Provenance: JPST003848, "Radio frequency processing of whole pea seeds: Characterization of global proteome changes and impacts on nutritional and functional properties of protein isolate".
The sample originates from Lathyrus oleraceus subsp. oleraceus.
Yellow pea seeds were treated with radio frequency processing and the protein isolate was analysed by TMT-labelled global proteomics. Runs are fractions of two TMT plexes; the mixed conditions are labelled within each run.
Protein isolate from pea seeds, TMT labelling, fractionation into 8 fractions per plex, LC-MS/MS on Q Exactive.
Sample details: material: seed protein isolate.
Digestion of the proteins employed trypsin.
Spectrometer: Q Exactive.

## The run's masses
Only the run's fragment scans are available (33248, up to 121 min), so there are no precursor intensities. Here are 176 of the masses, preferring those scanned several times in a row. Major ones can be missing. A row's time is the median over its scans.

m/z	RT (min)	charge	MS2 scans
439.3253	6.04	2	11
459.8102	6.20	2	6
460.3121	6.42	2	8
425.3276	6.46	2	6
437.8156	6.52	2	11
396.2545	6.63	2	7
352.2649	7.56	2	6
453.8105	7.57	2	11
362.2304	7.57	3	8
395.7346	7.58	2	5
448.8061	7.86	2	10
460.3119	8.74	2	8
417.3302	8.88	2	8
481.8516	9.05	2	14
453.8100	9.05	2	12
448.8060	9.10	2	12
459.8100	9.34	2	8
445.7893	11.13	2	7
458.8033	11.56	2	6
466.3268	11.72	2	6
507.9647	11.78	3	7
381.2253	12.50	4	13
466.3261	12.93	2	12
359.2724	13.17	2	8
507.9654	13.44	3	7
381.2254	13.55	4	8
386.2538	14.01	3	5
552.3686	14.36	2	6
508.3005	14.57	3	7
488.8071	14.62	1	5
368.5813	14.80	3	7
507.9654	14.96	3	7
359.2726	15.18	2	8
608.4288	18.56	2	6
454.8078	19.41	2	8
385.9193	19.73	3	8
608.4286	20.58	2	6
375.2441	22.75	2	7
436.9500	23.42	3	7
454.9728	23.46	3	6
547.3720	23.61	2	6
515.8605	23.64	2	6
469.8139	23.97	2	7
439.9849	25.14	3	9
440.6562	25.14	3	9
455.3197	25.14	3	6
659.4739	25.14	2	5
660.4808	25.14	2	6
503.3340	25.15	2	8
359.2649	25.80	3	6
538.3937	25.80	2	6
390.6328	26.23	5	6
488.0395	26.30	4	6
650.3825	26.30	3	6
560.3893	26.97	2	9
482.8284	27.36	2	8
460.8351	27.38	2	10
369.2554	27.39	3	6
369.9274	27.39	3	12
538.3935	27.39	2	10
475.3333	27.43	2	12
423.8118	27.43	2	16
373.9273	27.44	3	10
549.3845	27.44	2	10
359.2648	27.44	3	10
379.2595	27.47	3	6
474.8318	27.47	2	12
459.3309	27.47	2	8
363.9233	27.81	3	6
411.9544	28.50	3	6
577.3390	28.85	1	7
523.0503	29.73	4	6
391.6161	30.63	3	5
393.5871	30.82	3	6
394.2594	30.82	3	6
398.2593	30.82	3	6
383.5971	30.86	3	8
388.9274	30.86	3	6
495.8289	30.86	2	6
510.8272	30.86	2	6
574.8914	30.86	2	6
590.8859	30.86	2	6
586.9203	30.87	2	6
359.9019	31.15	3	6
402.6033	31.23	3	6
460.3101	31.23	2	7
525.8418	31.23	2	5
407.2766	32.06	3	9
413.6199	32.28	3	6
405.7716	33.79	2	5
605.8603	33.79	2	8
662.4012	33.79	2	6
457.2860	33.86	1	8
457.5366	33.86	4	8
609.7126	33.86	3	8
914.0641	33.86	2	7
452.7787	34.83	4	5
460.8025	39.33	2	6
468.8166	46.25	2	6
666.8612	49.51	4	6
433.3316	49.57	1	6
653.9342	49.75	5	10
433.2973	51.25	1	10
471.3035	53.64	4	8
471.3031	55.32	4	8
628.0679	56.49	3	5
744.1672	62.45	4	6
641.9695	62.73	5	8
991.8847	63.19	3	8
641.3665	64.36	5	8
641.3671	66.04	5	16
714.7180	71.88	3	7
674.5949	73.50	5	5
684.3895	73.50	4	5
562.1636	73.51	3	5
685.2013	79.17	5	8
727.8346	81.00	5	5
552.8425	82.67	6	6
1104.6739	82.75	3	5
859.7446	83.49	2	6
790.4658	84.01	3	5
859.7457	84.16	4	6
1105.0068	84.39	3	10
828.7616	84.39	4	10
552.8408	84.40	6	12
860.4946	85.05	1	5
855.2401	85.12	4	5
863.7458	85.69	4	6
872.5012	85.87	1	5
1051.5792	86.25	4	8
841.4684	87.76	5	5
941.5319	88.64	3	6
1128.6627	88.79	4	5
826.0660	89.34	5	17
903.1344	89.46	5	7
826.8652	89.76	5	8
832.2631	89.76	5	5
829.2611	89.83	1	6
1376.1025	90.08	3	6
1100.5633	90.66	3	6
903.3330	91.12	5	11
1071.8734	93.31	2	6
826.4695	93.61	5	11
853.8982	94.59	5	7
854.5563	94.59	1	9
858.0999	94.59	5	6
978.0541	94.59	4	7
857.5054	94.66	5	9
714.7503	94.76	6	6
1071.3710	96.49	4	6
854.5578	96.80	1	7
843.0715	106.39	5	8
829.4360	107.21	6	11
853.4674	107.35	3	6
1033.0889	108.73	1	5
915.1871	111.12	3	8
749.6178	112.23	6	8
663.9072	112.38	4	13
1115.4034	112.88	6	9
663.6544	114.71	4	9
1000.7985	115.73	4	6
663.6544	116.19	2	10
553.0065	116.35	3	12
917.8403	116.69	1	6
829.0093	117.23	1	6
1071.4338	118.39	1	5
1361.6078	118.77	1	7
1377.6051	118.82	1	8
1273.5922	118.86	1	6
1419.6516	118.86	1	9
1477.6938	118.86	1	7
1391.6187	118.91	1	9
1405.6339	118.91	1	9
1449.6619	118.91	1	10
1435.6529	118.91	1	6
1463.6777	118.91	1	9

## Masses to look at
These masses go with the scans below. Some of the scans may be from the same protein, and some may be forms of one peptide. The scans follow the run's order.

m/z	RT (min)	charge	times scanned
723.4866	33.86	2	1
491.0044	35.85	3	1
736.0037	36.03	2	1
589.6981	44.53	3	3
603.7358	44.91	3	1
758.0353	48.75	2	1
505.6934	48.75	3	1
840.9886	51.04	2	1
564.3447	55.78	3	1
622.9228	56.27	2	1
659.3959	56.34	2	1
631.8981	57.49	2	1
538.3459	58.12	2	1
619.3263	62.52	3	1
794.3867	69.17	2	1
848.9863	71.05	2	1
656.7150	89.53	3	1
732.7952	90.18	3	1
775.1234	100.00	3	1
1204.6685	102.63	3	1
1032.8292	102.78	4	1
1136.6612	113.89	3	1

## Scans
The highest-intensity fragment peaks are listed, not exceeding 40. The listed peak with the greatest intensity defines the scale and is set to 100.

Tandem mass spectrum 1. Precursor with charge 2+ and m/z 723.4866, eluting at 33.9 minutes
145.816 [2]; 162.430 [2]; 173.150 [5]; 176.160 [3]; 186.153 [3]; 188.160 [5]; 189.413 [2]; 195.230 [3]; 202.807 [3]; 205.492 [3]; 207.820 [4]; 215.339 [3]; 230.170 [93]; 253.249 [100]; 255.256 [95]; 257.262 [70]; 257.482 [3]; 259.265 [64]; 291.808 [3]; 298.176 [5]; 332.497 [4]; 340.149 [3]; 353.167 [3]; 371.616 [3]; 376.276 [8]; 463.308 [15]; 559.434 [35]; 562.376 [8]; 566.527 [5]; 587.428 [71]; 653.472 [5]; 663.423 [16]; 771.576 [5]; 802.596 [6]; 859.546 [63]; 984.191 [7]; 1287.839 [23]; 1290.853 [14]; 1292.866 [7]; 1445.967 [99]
Explained peaks: 376.276 [y1 +K[TMT6plex]]; 463.308 [y2 +S]; 562.376 [y3 +V]; 663.423 [y4 +T]; 859.546 [y6 +PV]; 587.428 [b1 +[TMT6plex]-K[TMT6plex]]; 559.434 [a1]; 1445.967 [precursor]; 298.176 [internal-PVT]; 230.170 [tag ion]
Peptide candidates:
1. [TMT6plex]-K[TMT6plex]PVTVSK[TMT6plex]	very strong
Source protein: RRM domain-containing protein (KIW84_074014, A0A9D4VQF2)

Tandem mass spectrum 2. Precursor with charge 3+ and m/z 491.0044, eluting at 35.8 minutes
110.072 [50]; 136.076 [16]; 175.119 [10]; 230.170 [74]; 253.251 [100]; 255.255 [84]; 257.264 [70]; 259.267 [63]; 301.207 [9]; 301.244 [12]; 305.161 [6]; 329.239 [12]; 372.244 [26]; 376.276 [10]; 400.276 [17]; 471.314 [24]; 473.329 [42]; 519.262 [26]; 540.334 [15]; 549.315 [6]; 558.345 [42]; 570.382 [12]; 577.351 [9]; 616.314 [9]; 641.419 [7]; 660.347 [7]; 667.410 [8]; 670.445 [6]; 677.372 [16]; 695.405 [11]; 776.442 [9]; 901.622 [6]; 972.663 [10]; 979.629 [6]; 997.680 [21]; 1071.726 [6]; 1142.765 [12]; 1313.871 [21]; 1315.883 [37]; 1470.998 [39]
Explained peaks: 376.276 [y1 +K[TMT6plex]]; 473.329 [y2 +P]; 901.622 [y4 +AK[TMT6plex]]; 972.663 [y5 +A]; 1071.726 [y6 +V]; 1142.765 [y7 +A]; 329.239 [b1 +[TMT6plex]-V]; 400.276 [b2 +A]; 570.382 [b4 +VA]; 641.419 [b5 +A]; 301.244 [a1]; 1470.998 [precursor]; 230.170 [tag ion]
Peptide candidates:
1. [TMT6plex]-VAVAAK[TMT6plex]PK[TMT6plex]	very strong
Source protein: RRM domain-containing protein (KIW84_074014, A0A9D4VQF2)
Another precursor seems to contribute: [TMT6plex]-AAVSHVQQVFR/3 at m/z 490.95, with 175.119 [y1]; 372.244 [b2]; 471.314 [b3]; 549.315 [y4]; 558.345 [b4]; 677.372 [y5]; 695.405 [b5]; 776.442 [y6]

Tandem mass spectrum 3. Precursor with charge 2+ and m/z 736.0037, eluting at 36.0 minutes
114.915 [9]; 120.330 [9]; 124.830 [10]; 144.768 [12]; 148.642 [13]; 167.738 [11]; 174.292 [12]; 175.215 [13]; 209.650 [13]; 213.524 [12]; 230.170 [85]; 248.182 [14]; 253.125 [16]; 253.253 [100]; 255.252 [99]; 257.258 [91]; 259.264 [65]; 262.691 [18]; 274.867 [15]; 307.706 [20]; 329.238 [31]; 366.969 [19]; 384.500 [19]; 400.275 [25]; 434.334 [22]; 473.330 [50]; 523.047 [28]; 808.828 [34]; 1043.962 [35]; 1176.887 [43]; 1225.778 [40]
Same neutral mass as scan 2, at another charge and at about the same time. The peaks in common include scan 2's b1, b2 and y2.
Explained peaks: 473.330 [y2 +PK[TMT6plex]]; 329.238 [b1 +[TMT6plex]-V]; 400.275 [b2 +A]; 230.170 [tag ion]
Peptide candidates:
1. [TMT6plex]-VAVAAK[TMT6plex]PK[TMT6plex]	strong
Source protein: RRM domain-containing protein (KIW84_074014, A0A9D4VQF2)

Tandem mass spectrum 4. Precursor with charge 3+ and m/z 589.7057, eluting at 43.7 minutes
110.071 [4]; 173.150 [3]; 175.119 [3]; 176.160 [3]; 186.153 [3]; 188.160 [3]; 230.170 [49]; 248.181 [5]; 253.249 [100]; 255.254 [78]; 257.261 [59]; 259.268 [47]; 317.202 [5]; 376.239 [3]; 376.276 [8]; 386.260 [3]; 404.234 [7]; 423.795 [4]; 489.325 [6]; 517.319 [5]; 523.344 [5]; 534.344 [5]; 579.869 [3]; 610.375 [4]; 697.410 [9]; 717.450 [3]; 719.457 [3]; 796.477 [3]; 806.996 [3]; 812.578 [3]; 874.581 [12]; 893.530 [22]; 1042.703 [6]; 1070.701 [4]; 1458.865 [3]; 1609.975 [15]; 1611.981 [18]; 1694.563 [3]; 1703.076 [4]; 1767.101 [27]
Explained peaks: 376.276 [y1 +K[TMT6plex]]; 523.344 [y2 +F]; 610.375 [y3 +S]; 697.410 [y4 +S]; 796.477 [y5 +V]; 893.530 [y6 +P]; 317.202 [b1 +[TMT6plex]-S]; 404.234 [b2 +S]; 517.319 [b3 +I]; 874.581 [b4 +K[TMT6plex]]; 1070.701 [b6 +PV]; 376.239 [a2]; 489.325 [a3]; 1042.703 [a6]; 1767.101 [precursor]; 230.170 [tag ion]
Peptide candidates:
1. [TMT6plex]-SSIK[TMT6plex]PVSSFK[TMT6plex]	very strong
Source protein: Autophagy-related protein 3 (KIW84_074803, A0A9D4ZXB5)

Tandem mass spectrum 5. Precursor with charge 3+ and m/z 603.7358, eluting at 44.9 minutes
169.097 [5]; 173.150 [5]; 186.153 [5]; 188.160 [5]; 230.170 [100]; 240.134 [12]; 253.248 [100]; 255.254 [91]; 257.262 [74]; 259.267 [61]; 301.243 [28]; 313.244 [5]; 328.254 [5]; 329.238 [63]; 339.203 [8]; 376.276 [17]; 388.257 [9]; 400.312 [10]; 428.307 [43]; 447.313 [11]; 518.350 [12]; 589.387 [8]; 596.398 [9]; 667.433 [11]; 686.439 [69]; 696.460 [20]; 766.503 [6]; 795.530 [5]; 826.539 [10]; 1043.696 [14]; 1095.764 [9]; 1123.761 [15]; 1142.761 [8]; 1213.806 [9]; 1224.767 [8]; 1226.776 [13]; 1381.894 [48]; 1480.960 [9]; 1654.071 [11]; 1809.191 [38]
Explained peaks: 376.276 [y1 +K[TMT6plex]]; 447.313 [y2 +A]; 518.350 [y3 +A]; 589.387 [y4 +A]; 686.439 [y5 +P]; 1043.696 [y6 +K[TMT6plex]]; 1142.761 [y7 +V]; 1213.806 [y8 +A]; 1381.894 [y10 +PA]; 1480.960 [y11 +V]; 329.238 [b1 +[TMT6plex]-V]; 428.307 [b2 +V]; 596.398 [b4 +PA]; 667.433 [b5 +A]; 766.503 [b6 +V]; 1123.761 [b7 +K[TMT6plex]]; 301.243 [a1]; 400.312 [a2]; 1095.764 [a7]; 1809.191 [precursor]; 240.134 [internal-PAA]; 339.203 [internal-VPAA]; 696.460 [internal-PAAVK[TMT6plex]]; 230.170 [tag ion]
Peptide candidates:
1. [TMT6plex]-VVPAAVK[TMT6plex]PAAAK[TMT6plex]	very strong
Source protein: RRM domain-containing protein (KIW84_074014, A0A9D4VQF2)

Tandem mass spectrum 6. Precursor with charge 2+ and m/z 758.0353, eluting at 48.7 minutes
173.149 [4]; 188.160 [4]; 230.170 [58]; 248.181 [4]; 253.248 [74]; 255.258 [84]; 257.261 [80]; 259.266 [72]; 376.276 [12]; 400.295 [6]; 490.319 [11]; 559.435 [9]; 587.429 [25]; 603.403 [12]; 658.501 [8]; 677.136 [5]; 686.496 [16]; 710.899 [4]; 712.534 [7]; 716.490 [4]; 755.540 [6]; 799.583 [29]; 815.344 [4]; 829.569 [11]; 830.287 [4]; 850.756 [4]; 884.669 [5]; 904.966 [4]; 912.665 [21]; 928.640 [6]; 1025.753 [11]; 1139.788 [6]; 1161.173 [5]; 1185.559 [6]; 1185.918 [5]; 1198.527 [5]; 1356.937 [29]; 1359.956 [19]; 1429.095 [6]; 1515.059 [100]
Explained peaks: 376.276 [y1 +K[TMT6plex]]; 603.403 [y3 +NL]; 716.490 [y4 +L]; 829.569 [y5 +I]; 928.640 [y6 +V]; 587.429 [b1 +[TMT6plex]-K[TMT6plex]]; 686.496 [b2 +V]; 799.583 [b3 +I]; 912.665 [b4 +L]; 1139.788 [b6 +NL]; 559.435 [a1]; 658.501 [a2]; 884.669 [a4]; 1515.059 [precursor]; 230.170 [tag ion]
Peptide candidates:
1. [TMT6plex]-K[TMT6plex]VILNLK[TMT6plex]	very weak
2. [TMT6plex]-K[TMT6plex]VINLLK[TMT6plex]	very weak
3. [TMT6plex]-K[TMT6plex]VLNIIK[TMT6plex]	very weak
4. [TMT6plex]-K[TMT6plex]VLNLLK[TMT6plex]	very weak

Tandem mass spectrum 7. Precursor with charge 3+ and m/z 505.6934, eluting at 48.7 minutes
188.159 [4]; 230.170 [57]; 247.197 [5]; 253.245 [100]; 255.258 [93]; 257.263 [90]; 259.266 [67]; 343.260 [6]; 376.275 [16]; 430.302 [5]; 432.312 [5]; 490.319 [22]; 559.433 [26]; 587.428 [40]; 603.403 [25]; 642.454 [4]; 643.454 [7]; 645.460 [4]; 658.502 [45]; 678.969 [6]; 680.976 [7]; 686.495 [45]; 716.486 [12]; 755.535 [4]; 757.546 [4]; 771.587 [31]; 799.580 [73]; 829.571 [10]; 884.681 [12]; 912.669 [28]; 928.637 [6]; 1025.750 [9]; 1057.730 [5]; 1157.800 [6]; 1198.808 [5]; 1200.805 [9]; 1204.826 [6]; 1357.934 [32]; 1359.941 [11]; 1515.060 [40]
Explained peaks: 376.275 [y1 +K[TMT6plex]]; 716.486 [y4 +NLL]; 829.571 [y5 +I]; 928.637 [y6 +V]; 587.428 [b1 +[TMT6plex]-K[TMT6plex]]; 686.495 [b2 +V]; 799.580 [b3 +I]; 559.433 [a1]; 658.502 [a2]; 771.587 [a3]; 1515.060 [precursor]; 230.170 [tag ion]
Peptide candidates:
1. [TMT6plex]-K[TMT6plex]VINLLK[TMT6plex]	very weak
2. [TMT6plex]-K[TMT6plex]VLNIIK[TMT6plex]	very weak
3. [TMT6plex]-K[TMT6plex]VLNLLK[TMT6plex]	very weak
4. [TMT6plex]-K[TMT6plex]VILNLK[TMT6plex]	very weak
Source protein: At3g05675-like ankyrin-like domain-containing protein (KIW84_076049, A0A9D4VYI8), if the peptide is right

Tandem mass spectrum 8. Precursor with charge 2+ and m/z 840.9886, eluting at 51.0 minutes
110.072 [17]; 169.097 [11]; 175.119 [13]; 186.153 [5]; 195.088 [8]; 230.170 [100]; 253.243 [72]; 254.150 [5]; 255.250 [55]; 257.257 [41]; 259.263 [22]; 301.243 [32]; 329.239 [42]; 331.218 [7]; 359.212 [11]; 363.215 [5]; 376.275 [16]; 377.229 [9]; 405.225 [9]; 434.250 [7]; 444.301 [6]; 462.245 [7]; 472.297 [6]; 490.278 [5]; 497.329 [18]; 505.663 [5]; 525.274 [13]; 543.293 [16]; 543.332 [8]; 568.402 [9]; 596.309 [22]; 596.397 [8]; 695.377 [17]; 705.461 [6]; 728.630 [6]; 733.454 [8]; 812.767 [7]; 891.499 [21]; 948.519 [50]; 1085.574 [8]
Explained peaks: 376.275 [y1 +K[+229.1629]]; 525.274 [y2 +C[+45.9877]]; 596.309 [y3 +A]; 695.377 [y4 +V]; 891.499 [y6 +PV]; 948.519 [y7 +G]; 1085.574 [y8 +H]; 543.293 [y8^2+]; 329.239 [b1 +[+229.1629]-V]; 497.329 [b3 +PA]; 596.397 [b4 +V]; 733.454 [b5 +H]; 543.332 [b9^2+]; 301.243 [a1]; 568.402 [a4]; 705.461 [a5]; 169.097 [internal-PA]; 195.088 [internal-HG]; 254.150 [internal-GPV]; 405.225 [internal-PAVH]; 462.245 [internal-PAVHG]; 110.072 [imm(H)]; 230.170 [tag ion]
Peptide candidates:
1. [+229.1629]-VPAVHGPVVAC[+45.9877]K[+229.1629]	strong
Source protein: Thaumatin-like protein (KIW84_075949, A0A9D4VWB7)

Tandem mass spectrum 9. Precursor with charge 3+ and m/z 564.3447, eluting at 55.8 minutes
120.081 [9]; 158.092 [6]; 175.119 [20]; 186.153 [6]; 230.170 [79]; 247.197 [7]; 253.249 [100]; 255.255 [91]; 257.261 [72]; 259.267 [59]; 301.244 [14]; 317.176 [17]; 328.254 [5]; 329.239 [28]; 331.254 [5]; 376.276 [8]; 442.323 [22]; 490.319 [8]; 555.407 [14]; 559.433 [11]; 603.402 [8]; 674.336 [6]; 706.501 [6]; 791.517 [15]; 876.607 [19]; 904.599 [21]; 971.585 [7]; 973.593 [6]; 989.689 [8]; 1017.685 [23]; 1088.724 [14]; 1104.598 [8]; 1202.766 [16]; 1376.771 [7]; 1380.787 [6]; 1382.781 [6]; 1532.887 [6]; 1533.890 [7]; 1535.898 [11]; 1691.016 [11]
Explained peaks: 175.119 [y1 +R]; 674.336 [y5]; 1104.598 [y9]; 791.517 [b3 +[TMT6plex]-K[TMT6plex]FG]; 904.599 [b4 +L]; 1017.685 [b5 +L]; 1088.724 [b6 +A]; 1202.766 [b7 +N]; 158.092 [y1-NH3]; 559.433 [a1]; 706.501 [a2]; 876.607 [a4]; 989.689 [a5]; 1691.016 [precursor]; 120.081 [imm(F)]; 230.170 [tag ion]
Peptide candidates:
1. [TMT6plex]-K[TMT6plex]FGLLANWQR	very strong
Source protein: Ubiquitin-conjugating enzyme E2 variant 1D (KIW84_062282, A0A9D4W764)

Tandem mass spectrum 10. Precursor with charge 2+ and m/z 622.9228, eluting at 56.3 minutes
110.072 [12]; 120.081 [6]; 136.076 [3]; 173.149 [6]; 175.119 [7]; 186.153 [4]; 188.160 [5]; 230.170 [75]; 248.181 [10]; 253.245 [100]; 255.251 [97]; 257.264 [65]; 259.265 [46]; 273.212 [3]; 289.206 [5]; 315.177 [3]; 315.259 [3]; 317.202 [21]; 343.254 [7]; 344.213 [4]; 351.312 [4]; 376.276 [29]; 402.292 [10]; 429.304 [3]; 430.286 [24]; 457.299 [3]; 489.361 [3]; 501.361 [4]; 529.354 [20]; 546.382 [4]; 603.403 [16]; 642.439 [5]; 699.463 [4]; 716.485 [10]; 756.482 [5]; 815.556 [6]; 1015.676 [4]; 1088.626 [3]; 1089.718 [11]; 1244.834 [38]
Explained peaks: 376.276 [y1 +K[TMT6plex]]; 489.361 [y2 +L]; 716.485 [y4 +QV]; 815.556 [y5 +V]; 317.202 [b1 +[TMT6plex]-S]; 430.286 [b2 +I]; 529.354 [b3 +V]; 756.482 [b5 +QV]; 699.463 [y4-NH3]; 289.206 [a1]; 402.292 [a2]; 501.361 [a3]; 1244.834 [precursor]; 230.170 [tag ion]
Peptide candidates:
1. [TMT6plex]-SIVQVLK[TMT6plex]	very weak
2. [TMT6plex]-SLVLGGLK[TMT6plex]	very weak
3. [TMT6plex]-SVLLGGLK[TMT6plex]	very weak

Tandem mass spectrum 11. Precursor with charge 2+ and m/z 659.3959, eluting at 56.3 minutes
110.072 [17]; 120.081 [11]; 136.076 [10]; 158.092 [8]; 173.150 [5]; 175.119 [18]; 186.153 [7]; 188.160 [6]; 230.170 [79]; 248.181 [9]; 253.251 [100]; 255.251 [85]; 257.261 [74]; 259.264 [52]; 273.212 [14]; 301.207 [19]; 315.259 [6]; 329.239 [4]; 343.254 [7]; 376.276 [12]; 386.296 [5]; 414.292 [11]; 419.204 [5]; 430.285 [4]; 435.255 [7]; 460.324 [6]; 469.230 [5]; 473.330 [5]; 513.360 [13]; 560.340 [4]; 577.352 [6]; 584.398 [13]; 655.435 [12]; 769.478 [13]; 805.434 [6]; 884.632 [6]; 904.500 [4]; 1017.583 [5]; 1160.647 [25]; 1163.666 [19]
Explained peaks: 175.119 [y1 +R]; 805.434 [y7]; 904.500 [y8 +V]; 1017.583 [y9 +L]; 301.207 [b1 +[TMT6plex]-A]; 414.292 [b2 +L]; 513.360 [b3 +V]; 584.398 [b4 +A]; 655.435 [b5 +A]; 769.478 [b6 +N]; 158.092 [y1-NH3]; 419.204 [y3-NH3]; 273.212 [a1]; 386.296 [a2]; 120.081 [imm(F)]; 230.170 [tag ion]
Peptide candidates:
1. [TMT6plex]-ALVAANLNFR	very strong
Source protein: glucan endo-1,3-beta-D-glucosidase (KIW84_071850, A0A9D4ZU95)

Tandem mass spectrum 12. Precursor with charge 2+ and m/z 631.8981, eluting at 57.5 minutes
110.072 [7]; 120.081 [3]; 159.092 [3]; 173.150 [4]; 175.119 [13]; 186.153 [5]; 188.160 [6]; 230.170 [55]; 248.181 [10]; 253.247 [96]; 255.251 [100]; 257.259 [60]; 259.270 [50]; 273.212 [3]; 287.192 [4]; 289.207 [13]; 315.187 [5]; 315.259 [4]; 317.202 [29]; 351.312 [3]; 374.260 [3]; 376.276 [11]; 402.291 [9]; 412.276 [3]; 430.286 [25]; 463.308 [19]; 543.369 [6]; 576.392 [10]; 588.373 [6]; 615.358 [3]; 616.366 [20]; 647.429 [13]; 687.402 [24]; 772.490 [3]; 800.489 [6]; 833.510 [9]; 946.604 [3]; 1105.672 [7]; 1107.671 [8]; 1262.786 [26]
Explained peaks: 376.276 [y1 +K[TMT6plex]]; 463.308 [y2 +S]; 576.392 [y3 +L]; 647.429 [y4 +A]; 833.510 [y5 +W]; 430.286 [b2 +[TMT6plex]-TV]; 616.366 [b3 +W]; 687.402 [b4 +A]; 800.489 [b5 +L]; 412.276 [b2-H2O]; 402.291 [a2]; 588.373 [a3]; 772.490 [a5]; 1262.786 [precursor]; 159.092 [imm(W)]; 230.170 [tag ion]
Peptide candidates:
1. [TMT6plex]-TVWALSK[TMT6plex]	very strong
Source protein: K(+) efflux antiporter 2 (KIW84_033671, A0A9D4XWH9)

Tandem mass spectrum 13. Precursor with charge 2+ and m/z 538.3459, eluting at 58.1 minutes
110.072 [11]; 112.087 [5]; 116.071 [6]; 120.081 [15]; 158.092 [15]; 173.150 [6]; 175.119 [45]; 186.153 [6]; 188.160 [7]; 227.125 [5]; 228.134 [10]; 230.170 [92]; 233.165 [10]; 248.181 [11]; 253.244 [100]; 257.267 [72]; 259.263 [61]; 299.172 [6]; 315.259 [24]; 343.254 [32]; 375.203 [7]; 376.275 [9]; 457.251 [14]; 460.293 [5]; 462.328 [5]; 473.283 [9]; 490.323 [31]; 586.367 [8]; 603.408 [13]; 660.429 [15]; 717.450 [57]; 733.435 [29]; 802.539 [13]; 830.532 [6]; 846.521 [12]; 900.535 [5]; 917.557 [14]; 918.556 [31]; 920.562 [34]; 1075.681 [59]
Explained peaks: 175.119 [y1 +R]; 473.283 [y5]; 586.367 [y6 +I]; 733.435 [y7 +F]; 343.254 [b1 +[TMT6plex]-I]; 490.323 [b2 +F]; 603.408 [b3 +I]; 660.429 [b4 +G]; 717.450 [b5 +G]; 830.532 [b6 +L]; 158.092 [y1-NH3]; 315.259 [a1]; 462.328 [a2]; 802.539 [a6]; 1075.681 [precursor]; 228.134 [internal-IGG]; 299.172 [internal-GGLA]; 375.203 [internal-FIGG]; 112.087 [imm(R-NH3)]; 120.081 [imm(F)]; 230.170 [tag ion]
Peptide candidates:
1. [TMT6plex]-IFIGGLAR	very strong
Source protein: RRM domain-containing protein (KIW84_011376, A0A9D5BER9)

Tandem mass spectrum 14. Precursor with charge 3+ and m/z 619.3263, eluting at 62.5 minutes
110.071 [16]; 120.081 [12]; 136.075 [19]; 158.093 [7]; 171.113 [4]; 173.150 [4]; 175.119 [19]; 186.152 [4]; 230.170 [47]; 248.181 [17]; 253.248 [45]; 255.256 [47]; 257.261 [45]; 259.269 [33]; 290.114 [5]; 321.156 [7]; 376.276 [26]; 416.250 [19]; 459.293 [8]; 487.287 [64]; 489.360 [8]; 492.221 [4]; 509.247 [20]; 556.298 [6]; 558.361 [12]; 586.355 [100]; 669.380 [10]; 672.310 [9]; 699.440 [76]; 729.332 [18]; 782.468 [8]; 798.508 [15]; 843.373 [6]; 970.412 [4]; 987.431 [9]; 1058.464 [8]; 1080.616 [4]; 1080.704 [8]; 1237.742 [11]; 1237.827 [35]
Explained peaks: 175.119 [y1 +R]; 509.247 [y4 +GNY]; 672.310 [y5 +Y]; 729.332 [y6 +G]; 843.373 [y7 +N]; 987.431 [y9 +GS]; 1058.464 [y10 +A]; 416.250 [b1 +[TMT6plex]-W]; 487.287 [b2 +A]; 586.355 [b3 +V]; 699.440 [b4 +L]; 798.508 [b5 +V]; 158.093 [y1-NH3]; 321.156 [y2-NH3]; 492.221 [y4-NH3]; 459.293 [a2]; 558.361 [a3]; 171.113 [internal-AV]; 136.075 [imm(Y)]; 230.170 [tag ion]
Peptide candidates:
1. [TMT6plex]-WAVLVAGSNGYGNYR	very strong
Source protein: Legumain prodomain domain-containing protein (KIW84_042150, A0A9D4XBT9)

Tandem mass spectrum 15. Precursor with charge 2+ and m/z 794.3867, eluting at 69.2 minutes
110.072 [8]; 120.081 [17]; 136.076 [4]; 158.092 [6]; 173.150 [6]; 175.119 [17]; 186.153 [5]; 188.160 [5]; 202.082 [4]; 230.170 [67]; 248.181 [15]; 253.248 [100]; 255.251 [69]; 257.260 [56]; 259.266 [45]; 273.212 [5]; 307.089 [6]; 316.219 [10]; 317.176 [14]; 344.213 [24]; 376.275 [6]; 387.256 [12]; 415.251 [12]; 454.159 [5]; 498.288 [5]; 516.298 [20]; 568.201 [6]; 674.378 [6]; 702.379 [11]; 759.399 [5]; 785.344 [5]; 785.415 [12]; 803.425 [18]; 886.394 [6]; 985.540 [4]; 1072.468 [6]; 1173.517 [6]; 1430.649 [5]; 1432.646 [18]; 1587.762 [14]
Explained peaks: 175.119 [y1 +R]; 785.344 [y6]; 886.394 [y7 +T]; 1072.468 [y8 +W]; 1173.517 [y9 +T]; 344.213 [b1 +[+229.1629]-N]; 415.251 [b2 +A]; 516.298 [b3 +T]; 702.379 [b4 +W]; 803.425 [b5 +T]; 158.092 [y1-NH3]; 307.089 [y2-NH3]; 454.159 [y3-NH3]; 568.201 [y4-NH3]; 498.288 [b3-H2O]; 785.415 [b5-H2O]; 985.540 [b7-H2O]; 316.219 [a1]; 387.256 [a2]; 674.378 [a4]; 1587.762 [precursor]; 120.081 [imm(F)]; 230.170 [tag ion]
Peptide candidates:
1. [+229.1629]-NATWTLSNFC[+45.9877]R	strong
Source protein: Importin subunit alpha (KIW84_014366, A0A9D5BN01)

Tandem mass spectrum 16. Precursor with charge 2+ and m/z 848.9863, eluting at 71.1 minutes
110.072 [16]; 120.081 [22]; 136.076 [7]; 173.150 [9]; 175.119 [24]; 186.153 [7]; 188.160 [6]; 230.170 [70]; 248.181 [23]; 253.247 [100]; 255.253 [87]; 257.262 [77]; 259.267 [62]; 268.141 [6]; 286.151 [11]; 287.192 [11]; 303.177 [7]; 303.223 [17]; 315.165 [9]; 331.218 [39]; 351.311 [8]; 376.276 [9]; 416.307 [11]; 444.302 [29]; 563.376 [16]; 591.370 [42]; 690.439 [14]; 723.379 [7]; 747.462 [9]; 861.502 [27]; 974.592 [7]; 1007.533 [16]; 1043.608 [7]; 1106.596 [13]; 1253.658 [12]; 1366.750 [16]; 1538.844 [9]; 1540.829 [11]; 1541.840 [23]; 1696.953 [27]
Explained peaks: 175.119 [y1 +R]; 303.177 [y2 +Q]; 723.379 [y6]; 1007.533 [y9 +GNL]; 1106.596 [y10 +V]; 1253.658 [y11 +F]; 1366.750 [y12 +L]; 331.218 [b1 +[TMT6plex]-T]; 444.302 [b2 +L]; 591.370 [b3 +F]; 690.439 [b4 +V]; 747.462 [b5 +G]; 861.502 [b6 +N]; 974.592 [b7 +L]; 286.151 [y2-NH3]; 1043.608 [b8-H2O]; 303.223 [a1]; 416.307 [a2]; 563.376 [a3]; 1696.953 [precursor]; 315.165 [internal-NLS]; 120.081 [imm(F)]; 230.170 [tag ion]
Peptide candidates:
1. [TMT6plex]-TLFVGNLSFSVQR	very strong
Source protein: RRM domain-containing protein (KIW84_074014, A0A9D4VQF2)

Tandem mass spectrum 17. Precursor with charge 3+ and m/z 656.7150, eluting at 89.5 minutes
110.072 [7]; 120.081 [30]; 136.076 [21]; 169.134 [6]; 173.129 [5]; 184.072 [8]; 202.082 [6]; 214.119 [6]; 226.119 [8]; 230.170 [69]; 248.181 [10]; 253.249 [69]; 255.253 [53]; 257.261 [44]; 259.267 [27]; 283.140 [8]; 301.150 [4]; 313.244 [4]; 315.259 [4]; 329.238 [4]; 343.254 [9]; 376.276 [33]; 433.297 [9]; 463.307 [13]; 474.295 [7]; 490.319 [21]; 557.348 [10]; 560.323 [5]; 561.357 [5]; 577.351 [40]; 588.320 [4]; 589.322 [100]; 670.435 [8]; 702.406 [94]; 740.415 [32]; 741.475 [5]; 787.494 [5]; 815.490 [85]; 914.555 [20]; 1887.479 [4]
Explained peaks: 376.276 [y1 +K[TMT6plex]]; 490.319 [y2 +N]; 577.351 [y3 +S]; 740.415 [y4 +Y]; 343.254 [b1 +[TMT6plex]-L]; 474.295 [b2 +M]; 589.322 [b3 +D]; 702.406 [b4 +L]; 815.490 [b5 +I]; 914.555 [b6 +V]; 560.323 [y3-NH3]; 315.259 [a1]; 787.494 [a5]; 184.072 [internal-NS-H2O]; 202.082 [internal-NS]; 214.119 [internal-VN]; 283.140 [internal-VNS-H2O]; 301.150 [internal-VNS]; 136.076 [imm(Y)]; 230.170 [tag ion]
Peptide candidates:
1. [TMT6plex]-LMDLIVNSLYSNK[TMT6plex]	very strong
Source protein: Histidine kinase/HSP90-like ATPase domain-containing protein (KIW84_020095, A0A9D4Y4T0)

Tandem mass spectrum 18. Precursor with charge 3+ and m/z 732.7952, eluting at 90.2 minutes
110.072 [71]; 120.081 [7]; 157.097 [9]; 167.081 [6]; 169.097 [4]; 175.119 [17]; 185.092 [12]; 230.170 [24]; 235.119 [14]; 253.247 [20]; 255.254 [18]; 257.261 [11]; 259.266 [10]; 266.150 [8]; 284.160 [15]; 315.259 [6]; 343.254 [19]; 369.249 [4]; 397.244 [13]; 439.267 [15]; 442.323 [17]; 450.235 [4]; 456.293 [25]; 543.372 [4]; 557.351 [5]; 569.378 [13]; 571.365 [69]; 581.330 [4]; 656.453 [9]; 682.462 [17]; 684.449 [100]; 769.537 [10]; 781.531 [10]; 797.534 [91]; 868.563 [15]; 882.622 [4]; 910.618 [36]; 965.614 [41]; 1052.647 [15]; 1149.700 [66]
Explained peaks: 175.119 [y1 +R]; 456.293 [y4 +PAL]; 569.378 [y5 +I]; 682.462 [y6 +L]; 781.531 [y7 +V]; 868.563 [y8 +S]; 965.614 [y9 +P]; 1052.647 [y10 +S]; 1149.700 [y11 +P]; 343.254 [b1 +[TMT6plex]-L]; 442.323 [b2 +V]; 571.365 [b3 +E]; 684.449 [b4 +L]; 797.534 [b5 +L]; 910.618 [b6 +L]; 439.267 [y4-NH3]; 315.259 [a1]; 543.372 [a3]; 656.453 [a4]; 769.537 [a5]; 882.622 [a6]; 157.097 [internal-PS-CO]; 167.081 [internal-PS-H2O]; 169.097 [internal-PA]; 185.092 [internal-PS]; 235.119 [internal-HP]; 266.150 [internal-PSV-H2O]; 284.160 [internal-PSV]; 397.244 [internal-PSVL]; 581.330 [internal-PSPSVL]; 110.072 [imm(H)]; 230.170 [tag ion]
Peptide candidates:
1. [TMT6plex]-LVELLLHPSPSVLIPALR	very strong
Source protein: Importin subunit alpha (KIW84_014366, A0A9D5BN01) (or a close relative)

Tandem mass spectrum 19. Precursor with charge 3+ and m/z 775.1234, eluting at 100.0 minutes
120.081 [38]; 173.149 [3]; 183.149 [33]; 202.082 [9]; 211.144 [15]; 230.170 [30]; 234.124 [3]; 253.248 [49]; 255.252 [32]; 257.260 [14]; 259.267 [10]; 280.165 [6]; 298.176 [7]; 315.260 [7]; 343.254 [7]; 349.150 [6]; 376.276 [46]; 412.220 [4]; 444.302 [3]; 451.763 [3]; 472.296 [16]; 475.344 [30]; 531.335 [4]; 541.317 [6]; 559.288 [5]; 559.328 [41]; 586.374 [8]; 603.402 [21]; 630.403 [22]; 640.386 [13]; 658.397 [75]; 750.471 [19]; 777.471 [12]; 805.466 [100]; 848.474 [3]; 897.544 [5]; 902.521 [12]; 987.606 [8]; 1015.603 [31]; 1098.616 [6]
Explained peaks: 376.276 [y1 +K[TMT6plex]]; 475.344 [y2 +V]; 603.402 [y3 +Q]; 750.471 [y4 +F]; 897.544 [y5 +F]; 1098.616 [y7 +SN]; 343.254 [b1 +[TMT6plex]-I]; 472.296 [b2 +E]; 559.328 [b3 +S]; 658.397 [b4 +V]; 805.466 [b5 +F]; 902.521 [b6 +P]; 1015.603 [b7 +L]; 586.374 [y3-NH3]; 541.317 [b3-H2O]; 640.386 [b4-H2O]; 315.260 [a1]; 444.302 [a2]; 531.335 [a3]; 630.403 [a4]; 777.471 [a5]; 987.606 [a7]; 183.149 [internal-PL-CO]; 202.082 [internal-SN]; 211.144 [internal-PL]; 280.165 [internal-PIS-H2O]; 298.176 [internal-PIS]; 349.150 [internal-SNF]; 412.220 [internal-PISN]; 559.288 [internal-PISNF]; 120.081 [imm(F)]; 230.170 [tag ion]
Peptide candidates:
1. [TMT6plex]-IESVFPLPISNFFQVK[TMT6plex]	very strong
Source protein: Carbohydrate-binding-like fold protein (KIW84_030888, A0A9D4XPR4)

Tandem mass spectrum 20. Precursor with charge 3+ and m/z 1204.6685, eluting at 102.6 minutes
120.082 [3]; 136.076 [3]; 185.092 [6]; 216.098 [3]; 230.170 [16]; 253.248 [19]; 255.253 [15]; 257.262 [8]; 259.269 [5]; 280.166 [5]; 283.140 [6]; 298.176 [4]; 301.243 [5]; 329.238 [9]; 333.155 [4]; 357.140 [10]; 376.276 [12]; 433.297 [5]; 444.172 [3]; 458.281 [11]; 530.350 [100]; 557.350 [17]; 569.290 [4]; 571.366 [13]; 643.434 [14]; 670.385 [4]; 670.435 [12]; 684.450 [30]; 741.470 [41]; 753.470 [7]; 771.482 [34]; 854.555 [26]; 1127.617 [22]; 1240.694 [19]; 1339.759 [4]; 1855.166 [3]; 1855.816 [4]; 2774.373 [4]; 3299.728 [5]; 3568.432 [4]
Explained peaks: 376.276 [y1 +K[TMT6plex]]; 433.297 [y2 +G]; 530.350 [y3 +P]; 643.434 [y4 +I]; 329.238 [b1 +[TMT6plex]-V]; 458.281 [b2 +E]; 571.366 [b3 +L]; 684.450 [b4 +L]; 771.482 [b5 +S]; 1127.617 [b9]; 1240.694 [b10 +L]; 1339.759 [b11 +V]; 753.470 [b5-H2O]; 301.243 [a1]; 185.092 [internal-SP]; 216.098 [internal-TN]; 280.166 [internal-LSP-H2O]; 298.176 [internal-LSP]; 357.140 [internal-PSGD]; 569.290 [internal-PSGDLV]; 120.082 [imm(F)]; 136.076 [imm(Y)]; 230.170 [tag ion]
Peptide candidates:
1. [TMT6plex]-VELLSPSGDLVSSVLTSSSGSYLFTNVIPGK[TMT6plex]	strong
Source protein: Carbohydrate-binding-like fold protein (KIW84_030888, A0A9D4XPR4)

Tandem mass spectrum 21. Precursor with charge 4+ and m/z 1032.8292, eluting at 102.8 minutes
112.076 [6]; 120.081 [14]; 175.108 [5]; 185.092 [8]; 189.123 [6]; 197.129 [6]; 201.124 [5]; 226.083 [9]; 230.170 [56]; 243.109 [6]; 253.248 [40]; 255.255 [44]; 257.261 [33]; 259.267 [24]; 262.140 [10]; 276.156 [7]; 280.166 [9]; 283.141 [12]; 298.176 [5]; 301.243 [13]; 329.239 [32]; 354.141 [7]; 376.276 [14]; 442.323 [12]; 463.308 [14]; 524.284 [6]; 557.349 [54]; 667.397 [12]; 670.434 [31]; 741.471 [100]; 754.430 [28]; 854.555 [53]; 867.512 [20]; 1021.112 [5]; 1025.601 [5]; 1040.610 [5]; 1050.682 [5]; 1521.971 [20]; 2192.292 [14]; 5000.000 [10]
Explained peaks: none
Peptide candidates: no peptide assigned

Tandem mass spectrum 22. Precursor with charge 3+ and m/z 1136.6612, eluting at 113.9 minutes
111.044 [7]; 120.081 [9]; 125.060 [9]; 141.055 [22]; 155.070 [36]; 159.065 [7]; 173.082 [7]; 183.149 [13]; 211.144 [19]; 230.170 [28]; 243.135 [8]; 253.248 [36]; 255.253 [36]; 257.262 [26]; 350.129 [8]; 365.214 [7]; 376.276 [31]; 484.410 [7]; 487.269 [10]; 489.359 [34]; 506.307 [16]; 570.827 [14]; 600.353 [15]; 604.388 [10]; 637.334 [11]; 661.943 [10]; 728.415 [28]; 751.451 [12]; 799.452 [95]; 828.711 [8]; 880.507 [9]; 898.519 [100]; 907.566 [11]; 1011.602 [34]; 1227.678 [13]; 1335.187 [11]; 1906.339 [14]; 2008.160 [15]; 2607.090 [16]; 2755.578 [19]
Explained peaks: 376.276 [y1 +K[TMT6plex]]; 489.359 [y2 +I]; 604.388 [y3 +D]; 751.451 [y4 +F]; 880.507 [y5 +E]; 487.269 [b2 +[TMT6plex]-EQ]; 600.353 [b3 +I]; 728.415 [b4 +Q]; 799.452 [b5 +A]; 898.519 [b6 +V]; 1011.602 [b7 +I]; 183.149 [internal-PL-CO]; 211.144 [internal-PL]; 243.135 [internal-IE]; 120.081 [imm(F)]; 230.170 [tag ion]
Peptide candidates:
1. [TMT6plex]-EQIQAVIEAGLIAPLVNLLQNAEFDIK[TMT6plex]	strong
Source protein: Importin subunit alpha (KIW84_014366, A0A9D5BN01)

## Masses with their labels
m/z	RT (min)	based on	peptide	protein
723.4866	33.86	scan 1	[TMT6plex]-K[TMT6plex]PVTVSK[TMT6plex]	RRM domain-containing protein (A0A9D4VQF2)
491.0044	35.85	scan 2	[TMT6plex]-VAVAAK[TMT6plex]PK[TMT6plex]	RRM domain-containing protein (A0A9D4VQF2)
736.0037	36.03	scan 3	[TMT6plex]-VAVAAK[TMT6plex]PK[TMT6plex]	RRM domain-containing protein (A0A9D4VQF2)
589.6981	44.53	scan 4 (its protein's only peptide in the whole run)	[TMT6plex]-SSIK[TMT6plex]PVSSFK[TMT6plex]	Autophagy-related protein 3 (A0A9D4ZXB5) (rests on one peptide)
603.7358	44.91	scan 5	[TMT6plex]-VVPAAVK[TMT6plex]PAAAK[TMT6plex]	RRM domain-containing protein (A0A9D4VQF2)
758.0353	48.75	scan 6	[TMT6plex]-K[TMT6plex]VILNLK[TMT6plex] (only a guess)	-
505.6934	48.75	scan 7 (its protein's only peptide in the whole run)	[TMT6plex]-K[TMT6plex]VINLLK[TMT6plex] (only a guess)	At3g05675-like ankyrin-like domain-containing protein (A0A9D4VYI8), if the peptide is right (rests on one peptide)
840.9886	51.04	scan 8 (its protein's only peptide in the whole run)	[+229.1629]-VPAVHGPVVAC[+45.9877]K[+229.1629]	Thaumatin-like protein (A0A9D4VWB7) (rests on one peptide)
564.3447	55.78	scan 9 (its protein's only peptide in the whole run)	[TMT6plex]-K[TMT6plex]FGLLANWQR	Ubiquitin-conjugating enzyme E2 variant 1D (A0A9D4W764) (rests on one peptide)
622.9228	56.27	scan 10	[TMT6plex]-SIVQVLK[TMT6plex] (only a guess)	-
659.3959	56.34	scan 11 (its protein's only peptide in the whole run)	[TMT6plex]-ALVAANLNFR	glucan endo-1,3-beta-D-glucosidase (A0A9D4ZU95) (rests on one peptide)
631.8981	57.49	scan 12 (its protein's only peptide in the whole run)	[TMT6plex]-TVWALSK[TMT6plex]	K(+) efflux antiporter 2 (A0A9D4XWH9) (rests on one peptide)
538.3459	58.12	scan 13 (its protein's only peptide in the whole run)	[TMT6plex]-IFIGGLAR	RRM domain-containing protein (A0A9D5BER9) (rests on one peptide)
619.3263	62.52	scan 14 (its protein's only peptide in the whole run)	[TMT6plex]-WAVLVAGSNGYGNYR	Legumain prodomain domain-containing protein (A0A9D4XBT9) (rests on one peptide)
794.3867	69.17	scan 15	[+229.1629]-NATWTLSNFC[+45.9877]R	Importin subunit alpha (A0A9D5BN01)
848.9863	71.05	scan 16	[TMT6plex]-TLFVGNLSFSVQR	RRM domain-containing protein (A0A9D4VQF2)
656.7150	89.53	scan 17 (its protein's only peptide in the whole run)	[TMT6plex]-LMDLIVNSLYSNK[TMT6plex]	Histidine kinase/HSP90-like ATPase domain-containing protein (A0A9D4Y4T0) (rests on one peptide)
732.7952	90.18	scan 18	[TMT6plex]-LVELLLHPSPSVLIPALR	Importin subunit alpha (A0A9D5BN01) (or a close relative)
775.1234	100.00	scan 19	[TMT6plex]-IESVFPLPISNFFQVK[TMT6plex]	Carbohydrate-binding-like fold protein (A0A9D4XPR4)
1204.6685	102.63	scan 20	[TMT6plex]-VELLSPSGDLVSSVLTSSSGSYLFTNVIPGK[TMT6plex]	Carbohydrate-binding-like fold protein (A0A9D4XPR4)
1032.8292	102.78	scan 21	unlabelled	-
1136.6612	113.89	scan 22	[TMT6plex]-EQIQAVIEAGLIAPLVNLLQNAEFDIK[TMT6plex]	Importin subunit alpha (A0A9D5BN01)

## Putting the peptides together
- Scans 1, 2, 3, 5 and 16: 4 peptides of RRM domain-containing protein (KIW84_074014, A0A9D4VQF2). These scans cover residues 131-138, 204-215, 282-288 and 356-368 of its 1673 residues.
- Scans 15, 18 and 22: 3 peptides of Importin subunit alpha (KIW84_014366, A0A9D5BN01). These scans cover residues 220-230, 289-306 and 360-386 of its 529 residues. 1 of the peptides could also come from a close relative.
- Scans 19 and 20: 2 peptides of Carbohydrate-binding-like fold protein (KIW84_030888, A0A9D4XPR4). These scans cover residues 154-184 and 1068-1083 of its 1194 residues.